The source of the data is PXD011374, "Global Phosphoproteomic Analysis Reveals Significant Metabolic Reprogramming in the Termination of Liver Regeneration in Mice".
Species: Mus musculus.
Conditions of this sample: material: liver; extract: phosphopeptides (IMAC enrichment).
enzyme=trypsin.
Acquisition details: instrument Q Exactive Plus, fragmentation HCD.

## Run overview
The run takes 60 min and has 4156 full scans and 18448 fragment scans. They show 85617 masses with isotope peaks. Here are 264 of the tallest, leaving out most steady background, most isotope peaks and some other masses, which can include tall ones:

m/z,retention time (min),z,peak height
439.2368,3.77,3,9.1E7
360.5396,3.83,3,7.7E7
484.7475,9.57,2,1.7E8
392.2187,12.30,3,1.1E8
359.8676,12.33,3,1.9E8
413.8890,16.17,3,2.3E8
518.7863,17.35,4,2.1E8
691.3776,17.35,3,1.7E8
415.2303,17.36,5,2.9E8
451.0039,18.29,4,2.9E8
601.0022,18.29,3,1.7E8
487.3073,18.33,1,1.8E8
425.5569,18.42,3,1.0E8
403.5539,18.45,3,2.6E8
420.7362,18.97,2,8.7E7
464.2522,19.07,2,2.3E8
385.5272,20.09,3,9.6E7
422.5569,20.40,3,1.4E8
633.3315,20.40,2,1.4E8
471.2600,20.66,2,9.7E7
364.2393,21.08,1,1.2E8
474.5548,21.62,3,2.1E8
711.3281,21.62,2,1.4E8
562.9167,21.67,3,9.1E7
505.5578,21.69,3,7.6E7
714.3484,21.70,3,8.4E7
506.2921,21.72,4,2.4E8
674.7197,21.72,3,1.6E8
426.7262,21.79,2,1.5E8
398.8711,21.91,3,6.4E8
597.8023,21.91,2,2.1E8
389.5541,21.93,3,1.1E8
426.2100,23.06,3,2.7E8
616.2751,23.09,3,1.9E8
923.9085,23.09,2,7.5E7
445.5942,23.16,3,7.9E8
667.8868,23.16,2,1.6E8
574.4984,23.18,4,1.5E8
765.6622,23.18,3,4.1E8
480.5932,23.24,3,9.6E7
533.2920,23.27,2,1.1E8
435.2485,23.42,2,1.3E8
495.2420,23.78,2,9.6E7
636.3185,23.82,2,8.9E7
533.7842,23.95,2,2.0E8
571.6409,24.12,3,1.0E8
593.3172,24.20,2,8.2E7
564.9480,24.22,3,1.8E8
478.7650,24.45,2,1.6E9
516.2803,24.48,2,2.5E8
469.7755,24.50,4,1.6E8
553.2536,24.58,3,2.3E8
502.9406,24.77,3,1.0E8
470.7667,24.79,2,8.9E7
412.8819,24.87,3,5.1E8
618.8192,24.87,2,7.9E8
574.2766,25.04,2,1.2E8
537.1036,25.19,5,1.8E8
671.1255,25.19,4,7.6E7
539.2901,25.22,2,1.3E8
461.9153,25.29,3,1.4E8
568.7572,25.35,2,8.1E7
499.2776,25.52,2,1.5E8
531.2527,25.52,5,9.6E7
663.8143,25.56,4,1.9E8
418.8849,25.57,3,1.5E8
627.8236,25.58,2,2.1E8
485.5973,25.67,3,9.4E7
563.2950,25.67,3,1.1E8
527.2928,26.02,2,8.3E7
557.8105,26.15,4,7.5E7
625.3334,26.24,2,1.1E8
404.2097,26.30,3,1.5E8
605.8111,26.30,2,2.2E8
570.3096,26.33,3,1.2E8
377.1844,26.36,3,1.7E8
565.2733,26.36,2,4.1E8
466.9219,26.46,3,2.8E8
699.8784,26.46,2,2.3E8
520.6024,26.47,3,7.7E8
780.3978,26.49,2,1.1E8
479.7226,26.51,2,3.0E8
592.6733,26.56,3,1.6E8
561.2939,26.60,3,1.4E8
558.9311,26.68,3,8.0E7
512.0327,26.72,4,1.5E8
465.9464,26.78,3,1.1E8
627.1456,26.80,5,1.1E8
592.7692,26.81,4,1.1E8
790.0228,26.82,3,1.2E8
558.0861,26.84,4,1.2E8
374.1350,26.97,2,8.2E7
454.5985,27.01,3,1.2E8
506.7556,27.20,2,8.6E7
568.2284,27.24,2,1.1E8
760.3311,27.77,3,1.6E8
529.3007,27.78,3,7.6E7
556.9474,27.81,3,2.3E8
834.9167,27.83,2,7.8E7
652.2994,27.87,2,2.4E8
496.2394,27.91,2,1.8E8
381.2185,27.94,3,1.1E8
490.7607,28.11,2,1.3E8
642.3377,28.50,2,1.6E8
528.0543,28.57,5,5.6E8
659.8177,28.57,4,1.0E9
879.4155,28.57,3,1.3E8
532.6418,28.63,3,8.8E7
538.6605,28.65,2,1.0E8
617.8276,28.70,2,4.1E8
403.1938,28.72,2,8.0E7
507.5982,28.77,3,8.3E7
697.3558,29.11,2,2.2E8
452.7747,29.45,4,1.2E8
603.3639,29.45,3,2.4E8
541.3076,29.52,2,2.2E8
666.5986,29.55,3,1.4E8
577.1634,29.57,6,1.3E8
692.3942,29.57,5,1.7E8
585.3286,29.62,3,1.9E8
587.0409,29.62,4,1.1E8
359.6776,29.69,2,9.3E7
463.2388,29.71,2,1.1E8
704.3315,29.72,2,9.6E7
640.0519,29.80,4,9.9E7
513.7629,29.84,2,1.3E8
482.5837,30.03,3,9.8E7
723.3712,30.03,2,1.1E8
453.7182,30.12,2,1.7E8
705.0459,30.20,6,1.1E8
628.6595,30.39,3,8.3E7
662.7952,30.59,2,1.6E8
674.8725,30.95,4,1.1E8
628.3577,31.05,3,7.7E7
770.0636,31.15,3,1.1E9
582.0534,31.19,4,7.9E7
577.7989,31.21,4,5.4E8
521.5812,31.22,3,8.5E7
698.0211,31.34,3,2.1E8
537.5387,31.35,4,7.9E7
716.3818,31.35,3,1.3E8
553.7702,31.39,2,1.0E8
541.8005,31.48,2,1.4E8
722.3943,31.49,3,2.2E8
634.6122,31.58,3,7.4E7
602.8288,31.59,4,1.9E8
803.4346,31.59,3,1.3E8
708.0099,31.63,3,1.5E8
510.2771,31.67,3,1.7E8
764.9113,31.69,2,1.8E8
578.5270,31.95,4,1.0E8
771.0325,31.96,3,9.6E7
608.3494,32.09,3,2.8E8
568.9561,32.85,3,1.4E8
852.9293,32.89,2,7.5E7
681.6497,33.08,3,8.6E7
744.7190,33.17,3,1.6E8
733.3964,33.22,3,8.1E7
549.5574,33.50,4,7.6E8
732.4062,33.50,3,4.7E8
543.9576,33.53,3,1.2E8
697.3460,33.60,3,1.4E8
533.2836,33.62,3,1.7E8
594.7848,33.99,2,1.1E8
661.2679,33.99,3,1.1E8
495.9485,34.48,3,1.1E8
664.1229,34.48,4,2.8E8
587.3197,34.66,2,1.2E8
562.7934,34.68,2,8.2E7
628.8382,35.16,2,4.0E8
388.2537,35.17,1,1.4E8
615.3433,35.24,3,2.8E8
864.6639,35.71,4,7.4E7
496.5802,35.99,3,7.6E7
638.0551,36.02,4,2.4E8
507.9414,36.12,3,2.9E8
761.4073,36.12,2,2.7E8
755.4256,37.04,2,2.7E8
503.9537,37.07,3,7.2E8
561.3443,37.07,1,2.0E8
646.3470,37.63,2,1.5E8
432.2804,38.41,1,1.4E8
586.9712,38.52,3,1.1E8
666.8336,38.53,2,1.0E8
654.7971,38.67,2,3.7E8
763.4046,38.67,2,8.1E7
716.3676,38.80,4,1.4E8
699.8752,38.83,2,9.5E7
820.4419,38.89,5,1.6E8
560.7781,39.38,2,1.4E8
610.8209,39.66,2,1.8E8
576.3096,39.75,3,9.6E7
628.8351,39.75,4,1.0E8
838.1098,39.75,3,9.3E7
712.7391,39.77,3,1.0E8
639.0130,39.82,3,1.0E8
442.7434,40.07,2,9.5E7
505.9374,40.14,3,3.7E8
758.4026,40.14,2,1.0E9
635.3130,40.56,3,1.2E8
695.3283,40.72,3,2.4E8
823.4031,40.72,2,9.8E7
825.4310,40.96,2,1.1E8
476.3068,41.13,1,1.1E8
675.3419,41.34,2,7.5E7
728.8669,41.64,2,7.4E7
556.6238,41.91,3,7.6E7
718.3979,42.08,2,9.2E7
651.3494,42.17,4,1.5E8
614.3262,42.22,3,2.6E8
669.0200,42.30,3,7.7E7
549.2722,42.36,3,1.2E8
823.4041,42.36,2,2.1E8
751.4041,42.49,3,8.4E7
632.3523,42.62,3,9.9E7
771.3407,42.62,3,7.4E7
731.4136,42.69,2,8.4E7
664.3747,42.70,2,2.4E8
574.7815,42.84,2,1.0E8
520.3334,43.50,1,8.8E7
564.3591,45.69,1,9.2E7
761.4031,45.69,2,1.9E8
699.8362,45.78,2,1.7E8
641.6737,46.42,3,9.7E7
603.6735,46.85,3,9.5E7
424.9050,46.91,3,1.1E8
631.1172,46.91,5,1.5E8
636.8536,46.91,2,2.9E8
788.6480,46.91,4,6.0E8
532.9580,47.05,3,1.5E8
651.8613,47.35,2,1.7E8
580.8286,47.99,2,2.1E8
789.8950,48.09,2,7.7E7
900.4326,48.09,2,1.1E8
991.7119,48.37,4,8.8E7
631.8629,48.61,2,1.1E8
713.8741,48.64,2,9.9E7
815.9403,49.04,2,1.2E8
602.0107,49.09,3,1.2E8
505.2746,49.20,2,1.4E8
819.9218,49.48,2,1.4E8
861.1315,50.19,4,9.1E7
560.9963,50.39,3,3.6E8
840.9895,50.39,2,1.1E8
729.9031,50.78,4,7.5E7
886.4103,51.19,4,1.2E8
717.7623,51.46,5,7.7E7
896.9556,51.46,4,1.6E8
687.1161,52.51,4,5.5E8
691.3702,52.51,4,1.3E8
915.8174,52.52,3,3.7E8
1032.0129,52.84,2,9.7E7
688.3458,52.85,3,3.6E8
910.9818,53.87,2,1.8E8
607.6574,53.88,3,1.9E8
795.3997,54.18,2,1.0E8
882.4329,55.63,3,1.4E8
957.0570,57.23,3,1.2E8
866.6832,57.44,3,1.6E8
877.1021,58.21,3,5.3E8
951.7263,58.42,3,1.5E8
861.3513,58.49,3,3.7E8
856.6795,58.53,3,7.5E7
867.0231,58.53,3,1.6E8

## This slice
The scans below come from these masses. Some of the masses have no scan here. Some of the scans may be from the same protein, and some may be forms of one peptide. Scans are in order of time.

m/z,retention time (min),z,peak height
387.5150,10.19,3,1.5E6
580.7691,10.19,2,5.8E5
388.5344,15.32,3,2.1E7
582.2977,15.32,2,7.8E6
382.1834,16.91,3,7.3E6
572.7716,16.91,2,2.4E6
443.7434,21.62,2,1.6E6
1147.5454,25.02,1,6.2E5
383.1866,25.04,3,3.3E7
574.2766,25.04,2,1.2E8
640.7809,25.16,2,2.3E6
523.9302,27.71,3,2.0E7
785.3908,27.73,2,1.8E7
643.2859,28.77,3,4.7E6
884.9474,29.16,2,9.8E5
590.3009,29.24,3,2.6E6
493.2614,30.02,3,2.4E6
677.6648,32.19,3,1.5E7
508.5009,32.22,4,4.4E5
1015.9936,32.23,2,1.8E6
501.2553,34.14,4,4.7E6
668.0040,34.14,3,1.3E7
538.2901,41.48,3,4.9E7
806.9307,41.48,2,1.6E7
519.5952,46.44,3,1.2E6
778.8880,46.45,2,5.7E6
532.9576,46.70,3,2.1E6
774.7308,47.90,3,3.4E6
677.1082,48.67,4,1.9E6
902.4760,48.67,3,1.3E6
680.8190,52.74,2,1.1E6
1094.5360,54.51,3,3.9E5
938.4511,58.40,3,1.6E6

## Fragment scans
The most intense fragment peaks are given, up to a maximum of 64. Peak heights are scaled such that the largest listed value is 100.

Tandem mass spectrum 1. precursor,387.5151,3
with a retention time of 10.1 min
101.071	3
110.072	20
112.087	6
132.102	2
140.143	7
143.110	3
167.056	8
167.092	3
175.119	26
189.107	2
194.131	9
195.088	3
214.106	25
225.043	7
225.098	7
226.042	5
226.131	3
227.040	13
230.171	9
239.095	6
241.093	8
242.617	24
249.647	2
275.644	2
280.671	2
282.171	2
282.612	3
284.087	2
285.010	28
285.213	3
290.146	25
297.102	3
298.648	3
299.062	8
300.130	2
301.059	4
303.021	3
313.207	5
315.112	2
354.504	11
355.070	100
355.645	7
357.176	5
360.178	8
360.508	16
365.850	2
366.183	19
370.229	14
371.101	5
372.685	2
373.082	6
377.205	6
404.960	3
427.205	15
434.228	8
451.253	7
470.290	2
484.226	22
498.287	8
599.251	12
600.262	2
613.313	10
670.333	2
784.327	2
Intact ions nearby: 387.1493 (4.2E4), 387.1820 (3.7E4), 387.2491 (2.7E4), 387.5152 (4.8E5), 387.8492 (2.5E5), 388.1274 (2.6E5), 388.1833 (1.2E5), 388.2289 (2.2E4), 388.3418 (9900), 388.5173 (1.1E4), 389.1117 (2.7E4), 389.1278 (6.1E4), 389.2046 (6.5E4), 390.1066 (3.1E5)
Leading candidate: (+229.16)-M(+15.99)GQDGHDR
P(correct): 99%
From: Methylmalonyl-CoA mutase, mitochondrial (Mmut, P16332)
Fragment assignments:
m/z 101.071: immonium Q
m/z 110.072: immonium H
m/z 112.087: immonium R-NH3
m/z 175.119: y1
m/z 214.106: y3²⁺
m/z 230.171: tag ion
m/z 242.617: y4²⁺
m/z 290.146: y2
m/z 300.130: y5²⁺
m/z 355.645: y6-NH3²⁺
m/z 366.183: parent-CH4SO³⁺
m/z 370.229: b2-CH4SO
m/z 377.205: b1
m/z 427.205: y3
m/z 434.228: b2
m/z 484.226: y4
m/z 498.287: b3-CH4SO
m/z 599.251: y5
m/z 613.313: b4-CH4SO
m/z 670.333: b5-CH4SO
m/z 784.327: y7

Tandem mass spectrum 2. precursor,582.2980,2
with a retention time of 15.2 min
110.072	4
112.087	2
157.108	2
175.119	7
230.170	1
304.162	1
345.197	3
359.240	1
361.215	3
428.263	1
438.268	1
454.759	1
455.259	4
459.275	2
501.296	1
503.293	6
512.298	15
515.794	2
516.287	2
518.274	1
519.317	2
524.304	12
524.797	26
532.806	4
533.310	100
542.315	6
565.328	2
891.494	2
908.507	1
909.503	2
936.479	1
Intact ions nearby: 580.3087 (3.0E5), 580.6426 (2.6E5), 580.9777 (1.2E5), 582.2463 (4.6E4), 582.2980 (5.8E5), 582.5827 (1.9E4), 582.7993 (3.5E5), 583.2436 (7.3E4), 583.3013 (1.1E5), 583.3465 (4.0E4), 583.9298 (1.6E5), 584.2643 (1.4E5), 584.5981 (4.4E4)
Leading candidate: (+229.16)-DRHS(+79.97)ALR
P(correct): 98%
From: Solute carrier family 12 member 4 (Slc12a4, Q9JIS8)
Fragment assignments:
m/z 110.072: immonium H
m/z 112.087: immonium R-NH3
m/z 157.108: y1-H2O
m/z 175.119: y1
m/z 230.170: tag ion
m/z 345.197: b1
m/z 359.240: y3
m/z 361.215: y6-H3PO4²⁺
m/z 428.263: y4-H3PO4
m/z 501.296: b2
m/z 533.310: parent-H3PO4²⁺
m/z 565.328: y5-H3PO4
m/z 891.494: b6-H3PO4

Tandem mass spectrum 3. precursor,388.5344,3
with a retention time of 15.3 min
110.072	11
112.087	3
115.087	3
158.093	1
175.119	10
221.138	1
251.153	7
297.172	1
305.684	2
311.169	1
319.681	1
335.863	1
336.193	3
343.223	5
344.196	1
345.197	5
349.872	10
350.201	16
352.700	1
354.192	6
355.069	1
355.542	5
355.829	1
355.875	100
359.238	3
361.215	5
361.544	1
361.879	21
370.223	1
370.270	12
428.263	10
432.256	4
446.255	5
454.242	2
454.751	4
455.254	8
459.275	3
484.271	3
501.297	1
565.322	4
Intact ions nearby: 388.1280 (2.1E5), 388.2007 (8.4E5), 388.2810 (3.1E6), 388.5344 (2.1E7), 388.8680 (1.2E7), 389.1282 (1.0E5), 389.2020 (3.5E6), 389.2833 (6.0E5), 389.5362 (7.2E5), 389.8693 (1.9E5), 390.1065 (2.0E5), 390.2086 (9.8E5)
Same neutral mass as scan 2, at another charge and at about the same time. The peaks in common include scan 2's b1, b2, y1 and y3.
Leading candidate: (+229.16)-DRHS(+79.97)ALR
P(correct): 98%
From: Solute carrier family 12 member 4 (Slc12a4, Q9JIS8)
Fragment assignments:
m/z 110.072: immonium H
m/z 112.087: immonium R-NH3
m/z 158.093: y1-NH3
m/z 175.119: y1
m/z 251.153: b2²⁺
m/z 311.169: b3-NH3²⁺
m/z 319.681: b3²⁺
m/z 345.197: b1
m/z 354.192: b4-H3PO4²⁺
m/z 355.875: parent-H3PO4³⁺
m/z 359.238: y3
m/z 361.215: y6-H3PO4²⁺
m/z 428.263: y4-H3PO4
m/z 446.255: b6-H3PO4²⁺
m/z 484.271: b2-NH3
m/z 501.297: b2
m/z 565.322: y5-H3PO4

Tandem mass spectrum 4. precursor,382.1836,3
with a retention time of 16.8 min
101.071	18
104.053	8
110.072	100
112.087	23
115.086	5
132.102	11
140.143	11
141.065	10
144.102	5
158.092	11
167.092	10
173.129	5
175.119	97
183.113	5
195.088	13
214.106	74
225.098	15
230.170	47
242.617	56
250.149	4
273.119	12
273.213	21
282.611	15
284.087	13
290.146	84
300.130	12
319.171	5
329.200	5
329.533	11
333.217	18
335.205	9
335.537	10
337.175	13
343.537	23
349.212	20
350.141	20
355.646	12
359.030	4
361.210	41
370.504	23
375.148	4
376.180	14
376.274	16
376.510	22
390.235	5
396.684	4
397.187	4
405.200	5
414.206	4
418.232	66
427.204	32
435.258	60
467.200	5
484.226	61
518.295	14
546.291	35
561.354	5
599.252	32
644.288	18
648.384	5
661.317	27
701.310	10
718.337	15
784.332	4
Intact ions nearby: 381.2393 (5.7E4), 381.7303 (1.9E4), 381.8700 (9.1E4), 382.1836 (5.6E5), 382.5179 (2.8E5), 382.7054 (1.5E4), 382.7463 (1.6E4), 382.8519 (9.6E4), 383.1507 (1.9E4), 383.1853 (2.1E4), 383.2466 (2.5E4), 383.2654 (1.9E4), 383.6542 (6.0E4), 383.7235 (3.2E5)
Against scan 1, this peptide measures about 15.99 Da lighter. Shared peaks include that scan's y2, y3, y3²⁺, y4, y4²⁺, y5, y5²⁺ and y7. Moved by the same mass: that scan's b1 to 361.210, b2 to 418.232.
Leading candidate: (+229.16)-MGQDGHDR
P(correct): 99%
From: Methylmalonyl-CoA mutase, mitochondrial (Mmut, P16332)
Fragment assignments:
m/z 101.071: immonium Q
m/z 104.053: immonium M
m/z 110.072: immonium H
m/z 112.087: immonium R-NH3
m/z 158.092: y1-NH3
m/z 167.092: int GH-CO
m/z 175.119: y1
m/z 195.088: int GH
m/z 214.106: y3²⁺
m/z 230.170: tag ion
m/z 242.617: y4²⁺
m/z 273.119: y2-NH3
m/z 290.146: y2
m/z 300.130: y5²⁺
m/z 333.217: a1
m/z 355.646: y6-NH3²⁺
m/z 361.210: b1
m/z 376.180: parent-H2O³⁺
m/z 376.510: parent-NH3³⁺
m/z 390.235: a2
m/z 418.232: b2
m/z 427.204: y3
m/z 467.200: y4-NH3
m/z 484.226: y4
m/z 518.295: a3
m/z 546.291: b3
m/z 599.252: y5
m/z 644.288: b4-NH3
m/z 661.317: b4
m/z 701.310: b5-NH3
m/z 718.337: b5
m/z 784.332: y7

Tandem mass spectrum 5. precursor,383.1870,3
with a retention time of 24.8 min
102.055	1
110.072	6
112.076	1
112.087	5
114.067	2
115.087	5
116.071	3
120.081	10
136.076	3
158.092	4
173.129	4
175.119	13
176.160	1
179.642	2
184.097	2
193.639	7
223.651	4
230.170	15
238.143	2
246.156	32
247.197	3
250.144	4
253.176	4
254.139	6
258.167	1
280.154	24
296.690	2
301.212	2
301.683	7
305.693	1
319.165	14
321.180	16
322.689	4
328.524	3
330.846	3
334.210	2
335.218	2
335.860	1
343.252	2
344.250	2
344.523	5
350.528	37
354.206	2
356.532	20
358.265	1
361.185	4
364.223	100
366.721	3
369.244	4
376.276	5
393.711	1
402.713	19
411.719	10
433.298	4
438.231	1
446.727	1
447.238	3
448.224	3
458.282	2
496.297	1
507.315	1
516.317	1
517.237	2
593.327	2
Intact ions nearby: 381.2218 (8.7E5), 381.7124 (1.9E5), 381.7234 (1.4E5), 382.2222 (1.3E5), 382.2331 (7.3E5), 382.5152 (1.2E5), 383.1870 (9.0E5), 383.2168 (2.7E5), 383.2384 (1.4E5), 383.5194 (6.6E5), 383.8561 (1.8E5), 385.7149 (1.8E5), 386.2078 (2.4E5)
Leading candidate: (+229.16)-RFS(+79.97)SDAR
P(correct): 90%
Also possible: (+229.16)-RFSS(+79.97)DAR - 5%
The peaks do not settle the modification site.
From: Breast cancer anti-estrogen resistance protein 3 homolog (Bcar3, Q9QZK2)
Fragment assignments (first sequence):
m/z 112.087: immonium R-NH3
m/z 120.081: immonium F
m/z 158.092: y1-NH3
m/z 175.119: y1
m/z 193.639: b1²⁺
m/z 230.170: tag ion
m/z 246.156: y2
m/z 258.167: b2-H2O²⁺
m/z 301.683: b3-H3PO4²⁺
m/z 350.528: parent-H3PO4³⁺
m/z 361.185: y3
m/z 402.713: b5-H3PO4²⁺
m/z 438.231: b6-H3PO4²⁺
m/z 516.317: b2-NH3
m/z 517.237: y5-H3PO4

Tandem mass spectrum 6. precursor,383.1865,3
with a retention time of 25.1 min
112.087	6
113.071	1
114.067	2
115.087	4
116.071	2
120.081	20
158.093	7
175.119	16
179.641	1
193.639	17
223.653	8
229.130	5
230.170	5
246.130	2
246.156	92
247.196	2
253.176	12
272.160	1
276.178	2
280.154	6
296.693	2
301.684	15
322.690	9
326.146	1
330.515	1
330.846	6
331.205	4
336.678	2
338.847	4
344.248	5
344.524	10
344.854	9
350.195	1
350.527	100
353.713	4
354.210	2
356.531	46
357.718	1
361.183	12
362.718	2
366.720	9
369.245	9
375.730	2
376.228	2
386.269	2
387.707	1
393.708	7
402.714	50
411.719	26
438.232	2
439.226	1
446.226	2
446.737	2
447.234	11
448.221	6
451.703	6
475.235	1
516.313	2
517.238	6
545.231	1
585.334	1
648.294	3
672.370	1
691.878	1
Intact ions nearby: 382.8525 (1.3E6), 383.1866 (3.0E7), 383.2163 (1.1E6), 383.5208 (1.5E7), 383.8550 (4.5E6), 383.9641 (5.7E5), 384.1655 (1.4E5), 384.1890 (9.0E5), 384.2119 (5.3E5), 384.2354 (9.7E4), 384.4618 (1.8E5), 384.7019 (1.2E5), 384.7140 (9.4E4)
Same precursor as scan 5 and at about the same time. Recurring here: that scan's b1²⁺, y1, y2 and y3.
Leading candidate: (+229.16)-RFS(+79.97)SDAR
P(correct): 98%
From: Breast cancer anti-estrogen resistance protein 3 homolog (Bcar3, Q9QZK2)
Fragment assignments:
m/z 112.087: immonium R-NH3
m/z 120.081: immonium F
m/z 158.093: y1-NH3
m/z 175.119: y1
m/z 193.639: b1²⁺
m/z 229.130: y2-NH3
m/z 230.170: tag ion
m/z 246.156: y2
m/z 301.684: b3-H3PO4²⁺
m/z 350.527: parent-H3PO4³⁺
m/z 361.183: y3
m/z 386.269: b1
m/z 402.714: b5-H3PO4²⁺
m/z 438.232: b6-H3PO4²⁺
m/z 451.703: b5²⁺
m/z 516.313: b2-NH3
m/z 517.238: y5-H3PO4

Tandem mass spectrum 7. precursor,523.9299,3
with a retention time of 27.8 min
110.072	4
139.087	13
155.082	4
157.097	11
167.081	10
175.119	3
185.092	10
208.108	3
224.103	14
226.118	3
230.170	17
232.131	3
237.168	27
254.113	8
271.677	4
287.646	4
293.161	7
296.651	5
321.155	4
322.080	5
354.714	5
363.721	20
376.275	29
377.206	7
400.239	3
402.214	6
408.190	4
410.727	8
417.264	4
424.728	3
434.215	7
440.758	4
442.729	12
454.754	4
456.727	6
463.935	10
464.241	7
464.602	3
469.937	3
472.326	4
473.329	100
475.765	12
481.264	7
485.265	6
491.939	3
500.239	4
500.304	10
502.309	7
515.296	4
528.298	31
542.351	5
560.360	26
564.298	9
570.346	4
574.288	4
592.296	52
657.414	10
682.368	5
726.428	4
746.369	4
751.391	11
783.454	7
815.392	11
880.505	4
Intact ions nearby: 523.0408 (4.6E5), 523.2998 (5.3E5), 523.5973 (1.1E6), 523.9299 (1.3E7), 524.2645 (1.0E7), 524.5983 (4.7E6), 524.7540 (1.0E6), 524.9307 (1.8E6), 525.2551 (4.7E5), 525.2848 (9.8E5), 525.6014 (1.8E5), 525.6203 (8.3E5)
Leading candidate: (+229.16)-M(+15.99)SQPGS(+79.97)PSPK(+229.16)
P(correct): 99%
From: Chromodomain-helicase-DNA-binding protein 4 (Chd4, Q6PDQ2)
Fragment assignments:
m/z 155.082: int PG
m/z 157.097: int PS-CO
m/z 167.081: int PS-H2O
m/z 185.092: int PS
m/z 226.118: int QP
m/z 230.170: tag ion
m/z 237.168: y2²⁺
m/z 271.677: y3-H2O²⁺
m/z 322.080: int PGS(+79.97)
m/z 363.721: y5-H3PO4²⁺
m/z 376.275: y1
m/z 377.206: b1
m/z 400.239: b2-CH4SO
m/z 440.758: y7-H3PO4²⁺
m/z 464.241: b2
m/z 473.329: y2
m/z 528.298: b3-CH4SO
m/z 542.351: y3-H2O
m/z 560.360: y3
m/z 564.298: a3
m/z 574.288: b3-H2O
m/z 592.296: b3
m/z 657.414: y4
m/z 682.368: b5-CH4SO
m/z 726.428: y5-H3PO4
m/z 746.369: b5
m/z 783.454: y6-H3PO4
m/z 815.392: b6-H3PO4
m/z 880.505: y7-H3PO4

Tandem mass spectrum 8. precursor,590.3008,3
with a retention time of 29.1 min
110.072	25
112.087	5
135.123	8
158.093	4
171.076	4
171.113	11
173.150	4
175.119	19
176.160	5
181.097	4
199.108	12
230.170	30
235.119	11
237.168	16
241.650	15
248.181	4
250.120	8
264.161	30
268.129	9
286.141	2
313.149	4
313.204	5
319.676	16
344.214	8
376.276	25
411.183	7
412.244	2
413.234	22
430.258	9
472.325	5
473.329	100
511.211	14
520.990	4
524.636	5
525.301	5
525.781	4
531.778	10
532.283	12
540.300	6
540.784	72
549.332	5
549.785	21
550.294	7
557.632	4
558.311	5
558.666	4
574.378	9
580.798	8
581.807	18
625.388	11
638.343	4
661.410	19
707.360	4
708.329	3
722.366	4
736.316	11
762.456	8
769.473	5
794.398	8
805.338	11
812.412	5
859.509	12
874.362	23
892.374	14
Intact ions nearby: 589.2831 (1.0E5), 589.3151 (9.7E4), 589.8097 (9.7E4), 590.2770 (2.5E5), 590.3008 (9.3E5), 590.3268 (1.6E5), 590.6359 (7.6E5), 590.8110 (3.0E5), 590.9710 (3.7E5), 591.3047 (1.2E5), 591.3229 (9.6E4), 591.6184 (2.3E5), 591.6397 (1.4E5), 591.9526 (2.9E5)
Leading candidate: (+229.16)-NS(+79.97)PQSSPTSTPK(+229.16)
P(correct): 99%
From: Influenza virus NS1A-binding protein homolog (Ivns1abp, Q920Q8)
Fragment assignments:
m/z 230.170: tag ion
m/z 237.168: y2²⁺
m/z 268.129: int SPT-H2O
m/z 286.141: int SPT
m/z 313.149: int PQS
m/z 344.214: b1
m/z 376.276: y1
m/z 413.234: b2-H3PO4
m/z 430.258: y6²⁺
m/z 473.329: y2
m/z 511.211: b2
m/z 574.378: y3
m/z 638.343: b4-H3PO4
m/z 661.410: y4
m/z 762.456: y5
m/z 805.338: b5-H2O
m/z 812.412: b6-H3PO4
m/z 859.509: y6
m/z 892.374: b6-H2O

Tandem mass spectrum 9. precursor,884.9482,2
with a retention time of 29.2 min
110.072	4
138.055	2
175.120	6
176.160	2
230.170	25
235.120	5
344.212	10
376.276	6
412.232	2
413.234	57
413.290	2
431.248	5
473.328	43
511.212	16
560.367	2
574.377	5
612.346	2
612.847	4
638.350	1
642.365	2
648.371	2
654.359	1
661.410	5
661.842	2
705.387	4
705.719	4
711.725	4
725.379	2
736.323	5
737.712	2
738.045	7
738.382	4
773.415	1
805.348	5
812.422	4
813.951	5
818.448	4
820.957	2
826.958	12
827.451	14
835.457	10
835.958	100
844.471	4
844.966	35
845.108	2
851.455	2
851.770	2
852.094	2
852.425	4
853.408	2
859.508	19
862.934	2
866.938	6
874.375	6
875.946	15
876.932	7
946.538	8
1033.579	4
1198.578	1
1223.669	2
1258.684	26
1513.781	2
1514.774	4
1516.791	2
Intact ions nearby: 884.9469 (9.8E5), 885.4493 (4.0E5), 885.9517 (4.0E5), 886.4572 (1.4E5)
The same neutral mass as scan 8, in a different charge state and at about the same time. Shared peaks include that scan's b1, b2, y1, y2, y3, y4 and y6.
Leading candidate: (+229.16)-NS(+79.97)PQSSPTSTPK(+229.16)
P(correct): 99%
From: Influenza virus NS1A-binding protein homolog (Ivns1abp, Q920Q8)
Fragment assignments:
m/z 230.170: tag ion
m/z 344.212: b1
m/z 376.276: y1
m/z 413.234: b2-H3PO4
m/z 473.328: y2
m/z 511.212: b2
m/z 574.377: y3
m/z 638.350: b4-H3PO4
m/z 661.410: y4
m/z 725.379: b5-H3PO4
m/z 736.323: b4
m/z 805.348: b5-H2O
m/z 835.958: parent-H3PO4²⁺
m/z 859.508: y6
m/z 875.946: parent-H2O²⁺
m/z 946.538: y7
m/z 1033.579: y8
m/z 1258.684: y10

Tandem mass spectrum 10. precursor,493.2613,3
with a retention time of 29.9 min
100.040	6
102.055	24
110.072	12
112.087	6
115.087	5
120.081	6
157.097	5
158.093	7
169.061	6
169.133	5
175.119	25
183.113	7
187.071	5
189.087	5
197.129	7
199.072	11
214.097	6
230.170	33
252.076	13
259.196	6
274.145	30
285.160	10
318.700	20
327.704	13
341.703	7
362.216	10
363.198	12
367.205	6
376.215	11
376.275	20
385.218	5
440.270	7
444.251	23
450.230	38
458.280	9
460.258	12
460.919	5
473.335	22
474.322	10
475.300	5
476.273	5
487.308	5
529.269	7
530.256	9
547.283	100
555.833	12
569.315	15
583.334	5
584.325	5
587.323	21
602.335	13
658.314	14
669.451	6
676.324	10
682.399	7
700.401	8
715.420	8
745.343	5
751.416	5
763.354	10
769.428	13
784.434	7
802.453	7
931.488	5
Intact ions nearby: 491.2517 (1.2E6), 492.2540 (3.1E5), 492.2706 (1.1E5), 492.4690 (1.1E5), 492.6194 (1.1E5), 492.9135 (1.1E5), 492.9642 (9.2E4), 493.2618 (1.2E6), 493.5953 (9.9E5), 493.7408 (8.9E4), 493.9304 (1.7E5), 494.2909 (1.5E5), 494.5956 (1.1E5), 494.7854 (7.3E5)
Leading candidate: unassigned

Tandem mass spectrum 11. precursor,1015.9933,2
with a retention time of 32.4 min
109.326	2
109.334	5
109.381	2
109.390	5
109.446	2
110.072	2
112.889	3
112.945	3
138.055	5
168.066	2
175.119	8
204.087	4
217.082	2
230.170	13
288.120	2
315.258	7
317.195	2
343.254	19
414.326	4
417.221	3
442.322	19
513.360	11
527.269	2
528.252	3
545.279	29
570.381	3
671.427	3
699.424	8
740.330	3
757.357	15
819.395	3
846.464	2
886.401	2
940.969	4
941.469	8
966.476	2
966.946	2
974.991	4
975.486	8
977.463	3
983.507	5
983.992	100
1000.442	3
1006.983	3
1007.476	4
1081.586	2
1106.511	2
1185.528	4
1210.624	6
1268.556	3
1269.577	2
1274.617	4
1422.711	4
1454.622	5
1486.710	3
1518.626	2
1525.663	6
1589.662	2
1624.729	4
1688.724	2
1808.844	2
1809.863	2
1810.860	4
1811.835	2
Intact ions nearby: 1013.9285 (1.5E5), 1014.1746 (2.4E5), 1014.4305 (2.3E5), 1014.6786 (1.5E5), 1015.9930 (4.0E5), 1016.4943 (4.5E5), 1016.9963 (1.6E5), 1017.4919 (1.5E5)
Leading candidate: (+229.16)-LVAGEM(+15.99)GQNEPDQGGQR
P(correct): 99%
From: 3-hydroxyacyl-CoA dehydrogenase type-2 (Hsd17b10, O08756)
Fragment assignments:
m/z 175.119: y1
m/z 230.170: tag ion
m/z 315.258: a1
m/z 343.254: b1
m/z 414.326: a2
m/z 417.221: y4
m/z 442.322: b2
m/z 513.360: b3
m/z 528.252: y5-NH3
m/z 545.279: y5
m/z 570.381: b4
m/z 671.427: a5
m/z 699.424: b5
m/z 740.330: y7-NH3
m/z 757.357: y7
m/z 846.464: b6
m/z 886.401: y8
m/z 983.992: parent-CH4SO²⁺
m/z 1000.442: y9
m/z 1006.983: parent-H2O²⁺
m/z 1007.476: parent-NH3²⁺
m/z 1081.586: b9-CH4SO
m/z 1185.528: y11
m/z 1210.624: b10-CH4SO
m/z 1268.556: y12-CH4SO
m/z 1274.617: b10
m/z 1422.711: b12-CH4SO
m/z 1454.622: y14-CH4SO
m/z 1486.710: b12
m/z 1518.626: y14
m/z 1525.663: y15-CH4SO
m/z 1589.662: y15
m/z 1624.729: y16-CH4SO
m/z 1688.724: y16

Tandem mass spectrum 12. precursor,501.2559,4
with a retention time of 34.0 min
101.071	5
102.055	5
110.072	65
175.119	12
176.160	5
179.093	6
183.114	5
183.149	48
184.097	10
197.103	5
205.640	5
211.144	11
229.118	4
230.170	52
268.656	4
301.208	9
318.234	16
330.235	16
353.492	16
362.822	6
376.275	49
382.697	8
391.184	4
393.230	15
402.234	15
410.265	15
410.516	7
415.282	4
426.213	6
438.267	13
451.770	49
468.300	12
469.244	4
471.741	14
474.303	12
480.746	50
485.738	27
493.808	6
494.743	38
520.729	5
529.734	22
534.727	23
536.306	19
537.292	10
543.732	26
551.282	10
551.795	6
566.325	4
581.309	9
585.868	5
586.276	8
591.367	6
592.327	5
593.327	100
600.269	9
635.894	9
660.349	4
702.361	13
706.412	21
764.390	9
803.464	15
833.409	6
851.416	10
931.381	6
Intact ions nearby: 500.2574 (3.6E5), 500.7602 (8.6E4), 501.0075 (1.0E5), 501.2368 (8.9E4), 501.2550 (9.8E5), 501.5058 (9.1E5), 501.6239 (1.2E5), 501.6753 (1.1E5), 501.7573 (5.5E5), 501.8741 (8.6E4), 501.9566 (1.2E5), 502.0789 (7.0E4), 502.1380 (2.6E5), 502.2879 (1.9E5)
Leading candidate: (+229.16)-AHQS(+79.97)ESHLPIGC(+57.02)K(+229.16)
P(correct): 95%
From: Breast cancer anti-estrogen resistance protein 3 homolog (Bcar3, Q9QZK2)
Fragment assignments:
m/z 101.071: immonium Q
m/z 102.055: immonium E
m/z 110.072: immonium H
m/z 183.149: int LP-CO
m/z 211.144: int LP
m/z 230.170: tag ion
m/z 268.656: y2²⁺
m/z 301.208: b1
m/z 362.822: b7³⁺
m/z 376.275: y1
m/z 382.697: b5-H3PO4²⁺
m/z 402.234: y5²⁺
m/z 426.213: b6-H3PO4²⁺
m/z 438.267: b2
m/z 494.743: b7-H3PO4²⁺
m/z 534.727: b7-H2O²⁺
m/z 536.306: y2
m/z 543.732: b7²⁺
m/z 551.282: b8-H3PO4²⁺
m/z 566.325: b3
m/z 593.327: y3
m/z 600.269: b8²⁺
m/z 706.412: y4
m/z 764.390: b5-H3PO4
m/z 803.464: y5
m/z 931.381: b6-H2O

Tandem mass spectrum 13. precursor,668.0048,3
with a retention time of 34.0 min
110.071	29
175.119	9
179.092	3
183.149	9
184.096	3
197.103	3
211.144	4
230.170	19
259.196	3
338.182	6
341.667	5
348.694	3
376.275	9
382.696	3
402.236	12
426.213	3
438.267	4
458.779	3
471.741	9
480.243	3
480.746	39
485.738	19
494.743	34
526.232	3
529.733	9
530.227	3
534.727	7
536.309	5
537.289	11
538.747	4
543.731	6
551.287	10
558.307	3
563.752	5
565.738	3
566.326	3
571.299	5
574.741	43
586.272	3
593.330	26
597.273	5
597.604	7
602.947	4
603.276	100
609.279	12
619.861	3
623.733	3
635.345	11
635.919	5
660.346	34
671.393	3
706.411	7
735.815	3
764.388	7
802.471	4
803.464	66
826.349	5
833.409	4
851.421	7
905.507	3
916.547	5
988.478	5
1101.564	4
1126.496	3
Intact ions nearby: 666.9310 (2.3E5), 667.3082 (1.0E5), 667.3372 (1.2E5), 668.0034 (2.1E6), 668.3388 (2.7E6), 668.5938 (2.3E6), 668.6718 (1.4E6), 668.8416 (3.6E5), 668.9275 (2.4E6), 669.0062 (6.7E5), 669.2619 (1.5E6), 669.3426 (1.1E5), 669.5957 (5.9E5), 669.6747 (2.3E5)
The same neutral mass as scan 12, in a different charge state and at about the same time. The peaks in common include that scan's b3, b7²⁺, y1, y2, y3, y4, y5 and y5²⁺.
Leading candidate: (+229.16)-AHQS(+79.97)ESHLPIGC(+57.02)K(+229.16)
P(correct): 85%
Also possible: (+229.16)-AHQSES(+79.97)HLPIGC(+57.02)K(+229.16) - 15%
The peaks do not settle the modification site.
From: Breast cancer anti-estrogen resistance protein 3 homolog (Bcar3, Q9QZK2)
Fragment assignments (first sequence):
m/z 110.071: immonium H
m/z 230.170: tag ion
m/z 338.182: int SHL
m/z 376.275: y1
m/z 382.696: b5-H3PO4²⁺
m/z 402.236: y5²⁺
m/z 426.213: b6-H3PO4²⁺
m/z 438.267: b2
m/z 458.779: y6²⁺
m/z 494.743: b7-H3PO4²⁺
m/z 534.727: b7-H2O²⁺
m/z 536.309: y2
m/z 543.731: b7²⁺
m/z 551.287: b8-H3PO4²⁺
m/z 566.326: b3
m/z 593.330: y3
m/z 635.345: y9²⁺
m/z 706.411: y4
m/z 764.388: b5-H3PO4
m/z 803.464: y5
m/z 851.421: b6-H3PO4
m/z 916.547: y6
m/z 988.478: b7-H3PO4
m/z 1101.564: b8-H3PO4

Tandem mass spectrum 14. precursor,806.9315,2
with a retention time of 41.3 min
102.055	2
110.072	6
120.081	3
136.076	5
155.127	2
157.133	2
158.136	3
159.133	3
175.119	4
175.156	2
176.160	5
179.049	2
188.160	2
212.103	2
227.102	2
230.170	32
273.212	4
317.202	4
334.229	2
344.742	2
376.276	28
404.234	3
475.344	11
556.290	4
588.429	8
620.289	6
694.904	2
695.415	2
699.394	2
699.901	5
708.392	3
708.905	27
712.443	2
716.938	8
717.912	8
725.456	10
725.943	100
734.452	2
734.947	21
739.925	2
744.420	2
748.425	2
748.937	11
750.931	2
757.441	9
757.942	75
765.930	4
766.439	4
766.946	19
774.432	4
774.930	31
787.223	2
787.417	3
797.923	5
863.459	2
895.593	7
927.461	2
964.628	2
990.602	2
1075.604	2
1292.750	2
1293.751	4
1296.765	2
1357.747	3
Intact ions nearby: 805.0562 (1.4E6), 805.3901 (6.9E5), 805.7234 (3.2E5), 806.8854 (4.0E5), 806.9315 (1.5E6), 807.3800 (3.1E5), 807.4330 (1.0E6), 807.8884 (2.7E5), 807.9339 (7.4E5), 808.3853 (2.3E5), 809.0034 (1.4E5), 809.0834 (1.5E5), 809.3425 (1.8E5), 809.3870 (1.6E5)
Leading candidate: (+229.16)-SSM(+15.99)S(+79.97)GLHLVK(+229.16)
P(correct): 95%
From: Acetyl-CoA carboxylase 1 (Acaca, Q5SWU9)
Fragment assignments:
m/z 110.072: immonium H
m/z 230.170: tag ion
m/z 317.202: b1
m/z 376.276: y1
m/z 404.234: b2
m/z 475.344: y2
m/z 588.429: y3
m/z 620.289: b4-H3PO4
m/z 757.942: parent-H3PO4²⁺
m/z 774.930: parent-CH4SO²⁺
m/z 797.923: parent-H2O²⁺
m/z 895.593: y6
m/z 927.461: b7-H3PO4

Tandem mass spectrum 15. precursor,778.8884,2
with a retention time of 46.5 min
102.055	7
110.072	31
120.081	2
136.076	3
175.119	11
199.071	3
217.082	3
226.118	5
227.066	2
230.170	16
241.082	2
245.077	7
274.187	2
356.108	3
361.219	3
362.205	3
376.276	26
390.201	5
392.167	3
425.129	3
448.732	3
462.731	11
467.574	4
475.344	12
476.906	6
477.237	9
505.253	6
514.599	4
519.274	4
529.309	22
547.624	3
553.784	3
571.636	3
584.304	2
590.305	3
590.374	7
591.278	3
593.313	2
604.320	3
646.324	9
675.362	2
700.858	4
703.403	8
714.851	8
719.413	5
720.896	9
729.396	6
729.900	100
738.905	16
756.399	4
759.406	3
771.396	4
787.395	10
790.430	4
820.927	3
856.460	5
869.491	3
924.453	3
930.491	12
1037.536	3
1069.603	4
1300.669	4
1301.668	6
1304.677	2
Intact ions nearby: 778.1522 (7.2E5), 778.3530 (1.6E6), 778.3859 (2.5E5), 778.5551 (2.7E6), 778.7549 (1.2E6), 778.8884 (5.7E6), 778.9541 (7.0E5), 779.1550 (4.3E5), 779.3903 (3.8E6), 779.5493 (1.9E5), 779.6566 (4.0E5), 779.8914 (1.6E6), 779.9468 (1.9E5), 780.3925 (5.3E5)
Leading candidate: (+229.16)-C(+57.02)SLLSAS(+79.97)PASVR
P(correct): 98%
From: NHS-like protein 3 (Nhsl3, A2A7S8)
Fragment assignments:
m/z 175.119: y1
m/z 230.170: tag ion
m/z 274.187: y2
m/z 361.219: y3
m/z 362.205: a1
m/z 390.201: b1
m/z 477.237: b2
m/z 529.309: y5
m/z 703.403: b4
m/z 729.900: parent-H3PO4²⁺
m/z 756.399: y8-H3PO4
m/z 790.430: b5
m/z 869.491: y9-H3PO4
m/z 930.491: b7-H3PO4
m/z 1069.603: y11-H3PO4

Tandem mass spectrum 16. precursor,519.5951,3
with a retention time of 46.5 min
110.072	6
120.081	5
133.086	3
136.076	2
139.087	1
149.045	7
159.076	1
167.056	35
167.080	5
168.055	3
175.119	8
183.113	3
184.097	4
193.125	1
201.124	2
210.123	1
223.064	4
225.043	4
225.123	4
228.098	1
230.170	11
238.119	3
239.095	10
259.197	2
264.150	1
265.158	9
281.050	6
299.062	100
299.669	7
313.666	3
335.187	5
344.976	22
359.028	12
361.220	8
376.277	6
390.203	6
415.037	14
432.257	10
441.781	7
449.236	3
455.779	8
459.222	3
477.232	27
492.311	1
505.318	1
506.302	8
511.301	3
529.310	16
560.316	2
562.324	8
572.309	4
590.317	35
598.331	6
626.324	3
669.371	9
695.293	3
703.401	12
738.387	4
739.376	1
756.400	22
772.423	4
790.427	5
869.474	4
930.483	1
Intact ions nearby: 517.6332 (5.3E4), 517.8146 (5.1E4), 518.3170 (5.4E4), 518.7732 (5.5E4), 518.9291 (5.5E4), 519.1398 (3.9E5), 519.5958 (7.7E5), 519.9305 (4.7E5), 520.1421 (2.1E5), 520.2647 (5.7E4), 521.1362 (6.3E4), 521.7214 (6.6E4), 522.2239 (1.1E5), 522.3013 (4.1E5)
Same neutral mass as scan 15, at another charge and at about the same time. The peaks in common include that scan's b1, b2, b4, b5, y1, y3 and y5.
Leading candidate: (+229.16)-C(+57.02)SLLSAS(+79.97)PASVR
P(correct): 99%
From: NHS-like protein 3 (Nhsl3, A2A7S8)
Fragment assignments:
m/z 159.076: int SA
m/z 175.119: y1
m/z 183.113: int SL-H2O
m/z 201.124: int SL
m/z 230.170: tag ion
m/z 265.158: y5²⁺
m/z 299.669: y6-H3PO4²⁺
m/z 335.187: y7-H3PO4²⁺
m/z 361.220: y3
m/z 390.203: b1
m/z 432.257: y4
m/z 449.236: a2
m/z 459.222: b2-H2O
m/z 477.232: b2
m/z 511.301: y5-H2O
m/z 529.310: y5
m/z 562.324: a3
m/z 572.309: b3-H2O
m/z 590.317: b3
m/z 598.331: y6-H3PO4
m/z 669.371: y7-H3PO4
m/z 703.401: b4
m/z 756.400: y8-H3PO4
m/z 772.423: b5-H2O
m/z 790.427: b5
m/z 930.483: b7-H3PO4

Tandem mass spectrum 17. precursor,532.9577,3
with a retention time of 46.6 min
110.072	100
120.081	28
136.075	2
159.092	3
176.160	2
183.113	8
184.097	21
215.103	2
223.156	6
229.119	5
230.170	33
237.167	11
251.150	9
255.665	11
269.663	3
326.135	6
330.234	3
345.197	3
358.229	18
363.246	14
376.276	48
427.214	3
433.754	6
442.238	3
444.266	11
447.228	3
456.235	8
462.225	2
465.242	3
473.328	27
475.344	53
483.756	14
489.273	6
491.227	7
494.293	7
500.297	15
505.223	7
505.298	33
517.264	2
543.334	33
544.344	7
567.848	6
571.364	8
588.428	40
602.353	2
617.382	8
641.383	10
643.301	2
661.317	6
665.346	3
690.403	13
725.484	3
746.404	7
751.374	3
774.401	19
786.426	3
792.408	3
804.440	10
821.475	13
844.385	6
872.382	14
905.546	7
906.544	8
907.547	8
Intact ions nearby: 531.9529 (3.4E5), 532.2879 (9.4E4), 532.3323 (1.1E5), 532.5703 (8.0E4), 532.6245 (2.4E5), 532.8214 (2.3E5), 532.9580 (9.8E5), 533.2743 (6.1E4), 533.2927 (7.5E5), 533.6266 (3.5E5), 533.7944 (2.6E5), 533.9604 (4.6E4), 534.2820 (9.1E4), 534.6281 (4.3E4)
Leading candidate: (+229.16)-S(+79.97)SMSGLHLVK(+229.16)
P(correct): 45%
Also possible: (+229.16)-SS(+79.97)MSGLHLVK(+229.16) - 35%; (+229.16)-SSMS(+79.97)GLHLVK(+229.16) - 15%
The peaks do not settle the modification site.
From: Acetyl-CoA carboxylase 1 (Acaca, Q5SWU9)
Fragment assignments (first sequence):
m/z 110.072: immonium H
m/z 223.156: int LH-CO
m/z 230.170: tag ion
m/z 251.150: int LH
m/z 363.246: y4²⁺
m/z 376.276: y1
m/z 456.235: b7-H3PO4²⁺
m/z 475.344: y2
m/z 500.297: parent-H3PO4³⁺
m/z 505.223: b7²⁺
m/z 517.264: b3-H3PO4
m/z 588.428: y3
m/z 661.317: b5-H3PO4
m/z 725.484: y4
m/z 774.401: b6-H3PO4
m/z 844.385: a6
m/z 872.382: b6

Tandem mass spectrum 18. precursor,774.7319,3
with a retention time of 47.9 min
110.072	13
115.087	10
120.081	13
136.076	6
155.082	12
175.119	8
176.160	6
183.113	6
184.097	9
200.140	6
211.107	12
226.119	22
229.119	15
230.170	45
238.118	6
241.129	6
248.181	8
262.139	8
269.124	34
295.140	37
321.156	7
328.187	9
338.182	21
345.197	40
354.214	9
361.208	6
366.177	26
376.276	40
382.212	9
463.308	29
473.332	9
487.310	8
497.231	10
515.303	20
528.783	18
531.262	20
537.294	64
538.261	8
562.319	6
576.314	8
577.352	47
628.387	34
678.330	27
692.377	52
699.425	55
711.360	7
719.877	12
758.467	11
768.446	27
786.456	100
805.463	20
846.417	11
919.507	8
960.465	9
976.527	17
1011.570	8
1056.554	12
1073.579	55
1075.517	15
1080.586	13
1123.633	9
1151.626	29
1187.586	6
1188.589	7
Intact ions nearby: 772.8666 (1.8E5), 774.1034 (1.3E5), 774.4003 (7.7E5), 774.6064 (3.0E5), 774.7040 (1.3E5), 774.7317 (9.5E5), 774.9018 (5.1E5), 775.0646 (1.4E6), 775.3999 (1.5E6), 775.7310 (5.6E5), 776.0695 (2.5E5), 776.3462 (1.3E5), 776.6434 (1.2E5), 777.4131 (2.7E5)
Leading candidate: (+229.16)-N(+0.98)GILAS(+79.97)PQSAPGNLDNSK(+229.16)
P(correct): 90%
From: Anion exchange protein (Slc4a7, I1VGT4)
Fragment assignments:
m/z 155.082: int PG
m/z 226.119: int PQ
m/z 229.119: int LD
m/z 230.170: tag ion
m/z 269.124: int PGN
m/z 338.182: y4-NH3²⁺
m/z 345.197: b1
m/z 376.276: y1
m/z 382.212: int PGNL
m/z 463.308: y2
m/z 487.310: a3
m/z 515.303: b3
m/z 528.783: y8-NH3²⁺
m/z 537.294: y8²⁺
m/z 538.261: int PQSAPG
m/z 577.352: y3
m/z 628.387: b4
m/z 692.377: y4
m/z 699.425: b5
m/z 719.877: y12-H2O²⁺
m/z 768.446: b6-H3PO4
m/z 805.463: y5
m/z 919.507: y6
m/z 976.527: y7
m/z 1056.554: y8-NH3
m/z 1073.579: y8
m/z 1080.586: b9-H3PO4
m/z 1151.626: b10-H3PO4

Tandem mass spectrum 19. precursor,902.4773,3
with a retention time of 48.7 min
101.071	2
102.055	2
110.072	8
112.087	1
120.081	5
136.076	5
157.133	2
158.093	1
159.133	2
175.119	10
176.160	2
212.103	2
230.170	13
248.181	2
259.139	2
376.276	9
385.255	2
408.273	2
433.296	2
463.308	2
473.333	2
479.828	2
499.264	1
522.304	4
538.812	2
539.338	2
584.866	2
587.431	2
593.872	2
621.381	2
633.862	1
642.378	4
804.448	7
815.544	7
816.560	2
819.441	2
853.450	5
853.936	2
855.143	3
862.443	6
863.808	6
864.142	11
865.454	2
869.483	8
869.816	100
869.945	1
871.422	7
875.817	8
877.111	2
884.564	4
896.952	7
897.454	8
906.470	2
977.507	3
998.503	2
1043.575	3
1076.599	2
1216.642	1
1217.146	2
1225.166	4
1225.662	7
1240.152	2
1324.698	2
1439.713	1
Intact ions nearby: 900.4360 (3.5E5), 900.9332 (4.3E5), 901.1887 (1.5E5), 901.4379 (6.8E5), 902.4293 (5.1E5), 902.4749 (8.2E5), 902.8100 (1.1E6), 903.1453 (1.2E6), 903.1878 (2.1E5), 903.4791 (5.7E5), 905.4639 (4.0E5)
Leading candidate: (+229.16)-K(+229.16)IDS(+79.97)QRDFTVASPAEFVTR
P(correct): 99%
From: Acetyl-CoA carboxylase 1 (Acaca, Q5SWU9)
Fragment assignments:
m/z 101.071: immonium Q
m/z 102.055: immonium E
m/z 112.087: immonium R-NH3
m/z 120.081: immonium F
m/z 158.093: y1-NH3
m/z 175.119: y1
m/z 230.170: tag ion
m/z 259.139: y2-NH3
m/z 408.273: b3²⁺
m/z 522.304: y4
m/z 584.866: b6-H3PO4²⁺
m/z 587.431: b1
m/z 633.862: b6²⁺
m/z 642.378: b7-H3PO4²⁺
m/z 815.544: b3
m/z 819.441: y7
m/z 853.450: y15-H2O²⁺
m/z 853.936: y15-NH3²⁺
m/z 862.443: y15²⁺
m/z 869.816: parent-H3PO4³⁺
m/z 884.564: b4-H3PO4
m/z 896.952: y16-H3PO4²⁺
m/z 897.454: y16-H3PO4²⁺ iso1
m/z 906.470: y8
m/z 977.507: y9
m/z 1043.575: b15-H3PO4²⁺
m/z 1217.146: b18-H3PO4²⁺
m/z 1324.698: y12
m/z 1439.713: y13

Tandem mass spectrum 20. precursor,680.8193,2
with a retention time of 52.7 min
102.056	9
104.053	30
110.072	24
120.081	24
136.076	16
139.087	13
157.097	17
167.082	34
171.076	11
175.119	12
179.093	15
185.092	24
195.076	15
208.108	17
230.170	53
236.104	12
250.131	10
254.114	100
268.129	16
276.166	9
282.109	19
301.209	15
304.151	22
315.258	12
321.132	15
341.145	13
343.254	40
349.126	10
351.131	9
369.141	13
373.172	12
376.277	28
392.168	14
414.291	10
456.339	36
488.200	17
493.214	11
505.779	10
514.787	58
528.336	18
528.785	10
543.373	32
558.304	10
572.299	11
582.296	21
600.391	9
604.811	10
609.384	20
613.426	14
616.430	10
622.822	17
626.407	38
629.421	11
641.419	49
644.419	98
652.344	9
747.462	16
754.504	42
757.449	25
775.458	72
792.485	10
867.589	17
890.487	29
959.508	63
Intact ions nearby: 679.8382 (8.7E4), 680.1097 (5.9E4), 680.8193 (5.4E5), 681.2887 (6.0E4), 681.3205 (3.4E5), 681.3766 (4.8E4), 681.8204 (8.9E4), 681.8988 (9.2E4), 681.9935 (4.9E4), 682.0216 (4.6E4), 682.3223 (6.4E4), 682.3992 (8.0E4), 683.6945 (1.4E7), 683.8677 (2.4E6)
Leading candidate: (+229.16)-ILSTMDS(+79.97)PST
P(correct): 99%
From: Acetyl-CoA carboxylase 1 (Acaca, Q5SWU9)
Fragment assignments:
m/z 102.056: y1-H2O
m/z 104.053: immonium M
m/z 230.170: tag ion
m/z 304.151: y3
m/z 315.258: a1
m/z 343.254: b1
m/z 373.172: y4-H3PO4
m/z 456.339: b2
m/z 488.200: y5-H3PO4
m/z 543.373: b3
m/z 626.407: b4-H2O
m/z 644.419: b4
m/z 747.462: a5
m/z 757.449: b5-H2O
m/z 775.458: b5
m/z 890.487: b6
m/z 959.508: b7-H3PO4

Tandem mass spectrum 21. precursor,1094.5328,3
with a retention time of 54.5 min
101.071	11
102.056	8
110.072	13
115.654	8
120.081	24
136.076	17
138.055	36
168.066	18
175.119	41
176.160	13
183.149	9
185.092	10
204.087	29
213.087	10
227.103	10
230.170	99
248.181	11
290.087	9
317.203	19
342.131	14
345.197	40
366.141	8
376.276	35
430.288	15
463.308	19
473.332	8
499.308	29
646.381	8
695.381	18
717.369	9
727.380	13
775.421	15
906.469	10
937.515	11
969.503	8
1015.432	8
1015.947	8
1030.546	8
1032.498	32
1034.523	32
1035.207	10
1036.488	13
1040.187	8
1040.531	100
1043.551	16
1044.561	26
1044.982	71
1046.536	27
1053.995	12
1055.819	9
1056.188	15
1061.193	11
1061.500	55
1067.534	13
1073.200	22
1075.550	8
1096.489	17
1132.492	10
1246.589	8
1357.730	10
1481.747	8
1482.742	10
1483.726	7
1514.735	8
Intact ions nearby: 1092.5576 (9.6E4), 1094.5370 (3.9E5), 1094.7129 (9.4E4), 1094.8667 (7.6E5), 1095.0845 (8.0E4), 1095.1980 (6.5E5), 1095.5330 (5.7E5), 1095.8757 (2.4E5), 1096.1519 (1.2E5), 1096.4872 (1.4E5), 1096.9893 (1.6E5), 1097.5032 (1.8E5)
Leading candidate: (+229.16)-SLS(+79.97)FEMQPDELLEK(+229.16)PMSPM(+15.99)QYAR
P(correct): 70%
Also possible: (+229.16)-SLS(+79.97)FEMQPDELLEK(+229.16)PM(+15.99)SPMQYAR - 30%
The peaks do not settle the modification site.
From: Influenza virus NS1A-binding protein homolog (Ivns1abp, Q920Q8)
Fragment assignments (first sequence):
m/z 101.071: immonium Q
m/z 102.056: immonium E
m/z 120.081: immonium F
m/z 136.076: immonium Y
m/z 175.119: y1
m/z 230.170: tag ion
m/z 317.203: b1
m/z 342.131: int PDE
m/z 430.288: b2
m/z 499.308: b3-H3PO4
m/z 646.381: b4-H3PO4
m/z 695.381: y10-CH4SO²⁺
m/z 717.369: y6-CH4SO
m/z 727.380: y10²⁺
m/z 775.421: b5-H3PO4
m/z 906.469: b6-H3PO4
m/z 969.503: y14²⁺
m/z 1032.498: y9-CH4SO
m/z 1034.523: b7-H3PO4
m/z 1043.551: y16-CH4SO²⁺
m/z 1044.561: b14-H3PO4²⁺
m/z 1073.200: parent-CH4SO³⁺
m/z 1075.550: y16²⁺
m/z 1096.489: y9
m/z 1132.492: b7
m/z 1246.589: b9-H3PO4

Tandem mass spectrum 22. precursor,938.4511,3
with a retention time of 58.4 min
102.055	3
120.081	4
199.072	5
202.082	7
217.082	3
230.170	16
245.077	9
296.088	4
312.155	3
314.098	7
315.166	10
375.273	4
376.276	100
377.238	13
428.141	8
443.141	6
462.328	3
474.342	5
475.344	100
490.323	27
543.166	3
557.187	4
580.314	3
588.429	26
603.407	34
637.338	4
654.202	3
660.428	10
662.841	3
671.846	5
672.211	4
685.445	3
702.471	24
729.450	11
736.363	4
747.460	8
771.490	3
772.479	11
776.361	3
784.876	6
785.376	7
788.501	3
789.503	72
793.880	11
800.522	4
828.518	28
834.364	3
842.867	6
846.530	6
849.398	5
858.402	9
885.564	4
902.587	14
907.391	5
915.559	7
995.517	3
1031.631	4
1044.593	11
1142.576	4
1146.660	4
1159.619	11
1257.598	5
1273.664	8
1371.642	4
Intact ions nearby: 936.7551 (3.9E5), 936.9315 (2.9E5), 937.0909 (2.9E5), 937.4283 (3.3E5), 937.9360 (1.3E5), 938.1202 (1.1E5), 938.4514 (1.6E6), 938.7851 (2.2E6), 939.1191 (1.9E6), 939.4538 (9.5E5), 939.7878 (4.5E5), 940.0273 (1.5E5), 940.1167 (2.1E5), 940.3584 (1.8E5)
Leading candidate: (+229.16)-FIIGSVS(+79.97)EDNS(+79.97)EDEISNLVK(+229.16)
P(correct): 98%
From: Acetyl-CoA carboxylase 1 (Acaca, Q5SWU9)
Fragment assignments:
m/z 102.055: immonium E
m/z 120.081: immonium F
m/z 202.082: int SN
m/z 217.082: int ED-CO
m/z 230.170: tag ion
m/z 245.077: int ED
m/z 315.166: int ISN
m/z 376.276: y1
m/z 377.238: b1
m/z 462.328: a2
m/z 475.344: y2
m/z 490.323: b2
m/z 588.429: y3
m/z 603.407: b3
m/z 660.428: b4
m/z 685.445: y4-NH3
m/z 702.471: y4
m/z 729.450: b5-H2O
m/z 747.460: b5
m/z 771.490: y5-H2O
m/z 772.479: y5-NH3
m/z 789.503: y5
m/z 828.518: b6-H2O
m/z 846.530: b6
m/z 885.564: y6-NH3
m/z 902.587: y6
m/z 915.559: b7-H3PO4
m/z 995.517: b7-H2O
m/z 1031.631: y7
m/z 1044.593: b8-H3PO4
m/z 1142.576: b8
m/z 1146.660: y8
m/z 1159.619: b9-H3PO4
m/z 1257.598: b9
m/z 1273.664: b10-H3PO4
m/z 1371.642: b10

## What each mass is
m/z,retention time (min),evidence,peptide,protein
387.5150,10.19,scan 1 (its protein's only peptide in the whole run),(+229.16)-M(+15.99)GQDGHDR,Mmut (rests on one peptide)
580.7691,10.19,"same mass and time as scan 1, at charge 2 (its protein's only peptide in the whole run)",(+229.16)-M(+15.99)GQDGHDR,Mmut (rests on one peptide)
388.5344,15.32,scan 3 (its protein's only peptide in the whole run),(+229.16)-DRHS(+79.97)ALR,Slc12a4 (rests on one peptide)
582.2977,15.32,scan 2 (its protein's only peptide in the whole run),(+229.16)-DRHS(+79.97)ALR,Slc12a4 (rests on one peptide)
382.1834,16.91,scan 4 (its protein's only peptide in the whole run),(+229.16)-MGQDGHDR,Mmut (rests on one peptide)
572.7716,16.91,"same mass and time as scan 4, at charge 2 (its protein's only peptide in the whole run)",(+229.16)-MGQDGHDR,Mmut (rests on one peptide)
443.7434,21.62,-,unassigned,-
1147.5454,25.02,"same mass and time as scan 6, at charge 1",(+229.16)-RFS(+79.97)SDAR,Bcar3
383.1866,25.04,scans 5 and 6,(+229.16)-RFS(+79.97)SDAR,Bcar3
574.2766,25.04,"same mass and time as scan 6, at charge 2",(+229.16)-RFS(+79.97)SDAR,Bcar3
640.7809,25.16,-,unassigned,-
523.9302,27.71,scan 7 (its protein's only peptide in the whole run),(+229.16)-M(+15.99)SQPGS(+79.97)PSPK(+229.16),Chd4 (rests on one peptide)
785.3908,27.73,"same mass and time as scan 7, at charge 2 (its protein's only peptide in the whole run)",(+229.16)-M(+15.99)SQPGS(+79.97)PSPK(+229.16),Chd4 (rests on one peptide)
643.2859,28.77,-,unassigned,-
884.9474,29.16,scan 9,(+229.16)-NS(+79.97)PQSSPTSTPK(+229.16),Ivns1abp
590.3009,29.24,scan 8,(+229.16)-NS(+79.97)PQSSPTSTPK(+229.16),Ivns1abp
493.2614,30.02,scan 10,unassigned,-
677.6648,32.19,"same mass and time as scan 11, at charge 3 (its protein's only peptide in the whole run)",(+229.16)-LVAGEM(+15.99)GQNEPDQGGQR,Hsd17b10 (rests on one peptide)
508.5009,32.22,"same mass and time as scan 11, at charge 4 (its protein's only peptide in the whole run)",(+229.16)-LVAGEM(+15.99)GQNEPDQGGQR,Hsd17b10 (rests on one peptide)
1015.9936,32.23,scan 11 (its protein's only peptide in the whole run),(+229.16)-LVAGEM(+15.99)GQNEPDQGGQR,Hsd17b10 (rests on one peptide)
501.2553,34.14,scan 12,(+229.16)-AHQS(+79.97)ESHLPIGC(+57.02)K(+229.16),Bcar3
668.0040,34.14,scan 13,(+229.16)-AHQS(+79.97)ESHLPIGC(+57.02)K(+229.16) (site uncertain),Bcar3
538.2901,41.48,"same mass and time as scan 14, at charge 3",(+229.16)-SSM(+15.99)S(+79.97)GLHLVK(+229.16),Acaca
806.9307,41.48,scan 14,(+229.16)-SSM(+15.99)S(+79.97)GLHLVK(+229.16),Acaca
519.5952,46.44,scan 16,(+229.16)-C(+57.02)SLLSAS(+79.97)PASVR,Nhsl3
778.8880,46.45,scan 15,(+229.16)-C(+57.02)SLLSAS(+79.97)PASVR,Nhsl3
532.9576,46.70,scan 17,(+229.16)-S(+79.97)SMSGLHLVK(+229.16) (site uncertain),Acaca
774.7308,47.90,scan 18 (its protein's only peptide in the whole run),(+229.16)-N(+0.98)GILAS(+79.97)PQSAPGNLDNSK(+229.16),Slc4a7 (rests on one peptide)
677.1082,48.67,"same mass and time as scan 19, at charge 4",(+229.16)-K(+229.16)IDS(+79.97)QRDFTVASPAEFVTR,Acaca
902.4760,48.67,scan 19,(+229.16)-K(+229.16)IDS(+79.97)QRDFTVASPAEFVTR,Acaca
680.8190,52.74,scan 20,(+229.16)-ILSTMDS(+79.97)PST,Acaca
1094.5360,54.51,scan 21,(+229.16)-SLS(+79.97)FEMQPDELLEK(+229.16)PMSPM(+15.99)QYAR (site uncertain),Ivns1abp
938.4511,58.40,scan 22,(+229.16)-FIIGSVS(+79.97)EDNS(+79.97)EDEISNLVK(+229.16),Acaca

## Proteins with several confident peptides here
- Scans 5, 6, 12 and 13: 2 peptides of Breast cancer anti-estrogen resistance protein 3 homolog (Bcar3, Q9QZK2). These scans cover residues 330-342 and 376-382 of its 820 residues.
- Scans 8, 9 and 21: 2 peptides of Influenza virus NS1A-binding protein homolog (Ivns1abp, Q920Q8). These scans cover residues 321-332 and 336-358 of its 642 residues.
- Scans 14, 17, 19, 20 and 22: 4 peptides of Acetyl-CoA carboxylase 1 (Acaca, Q5SWU9). These scans cover residues 19-38, 76-85, 92-110 and 2336-2345 of its 2345 residues.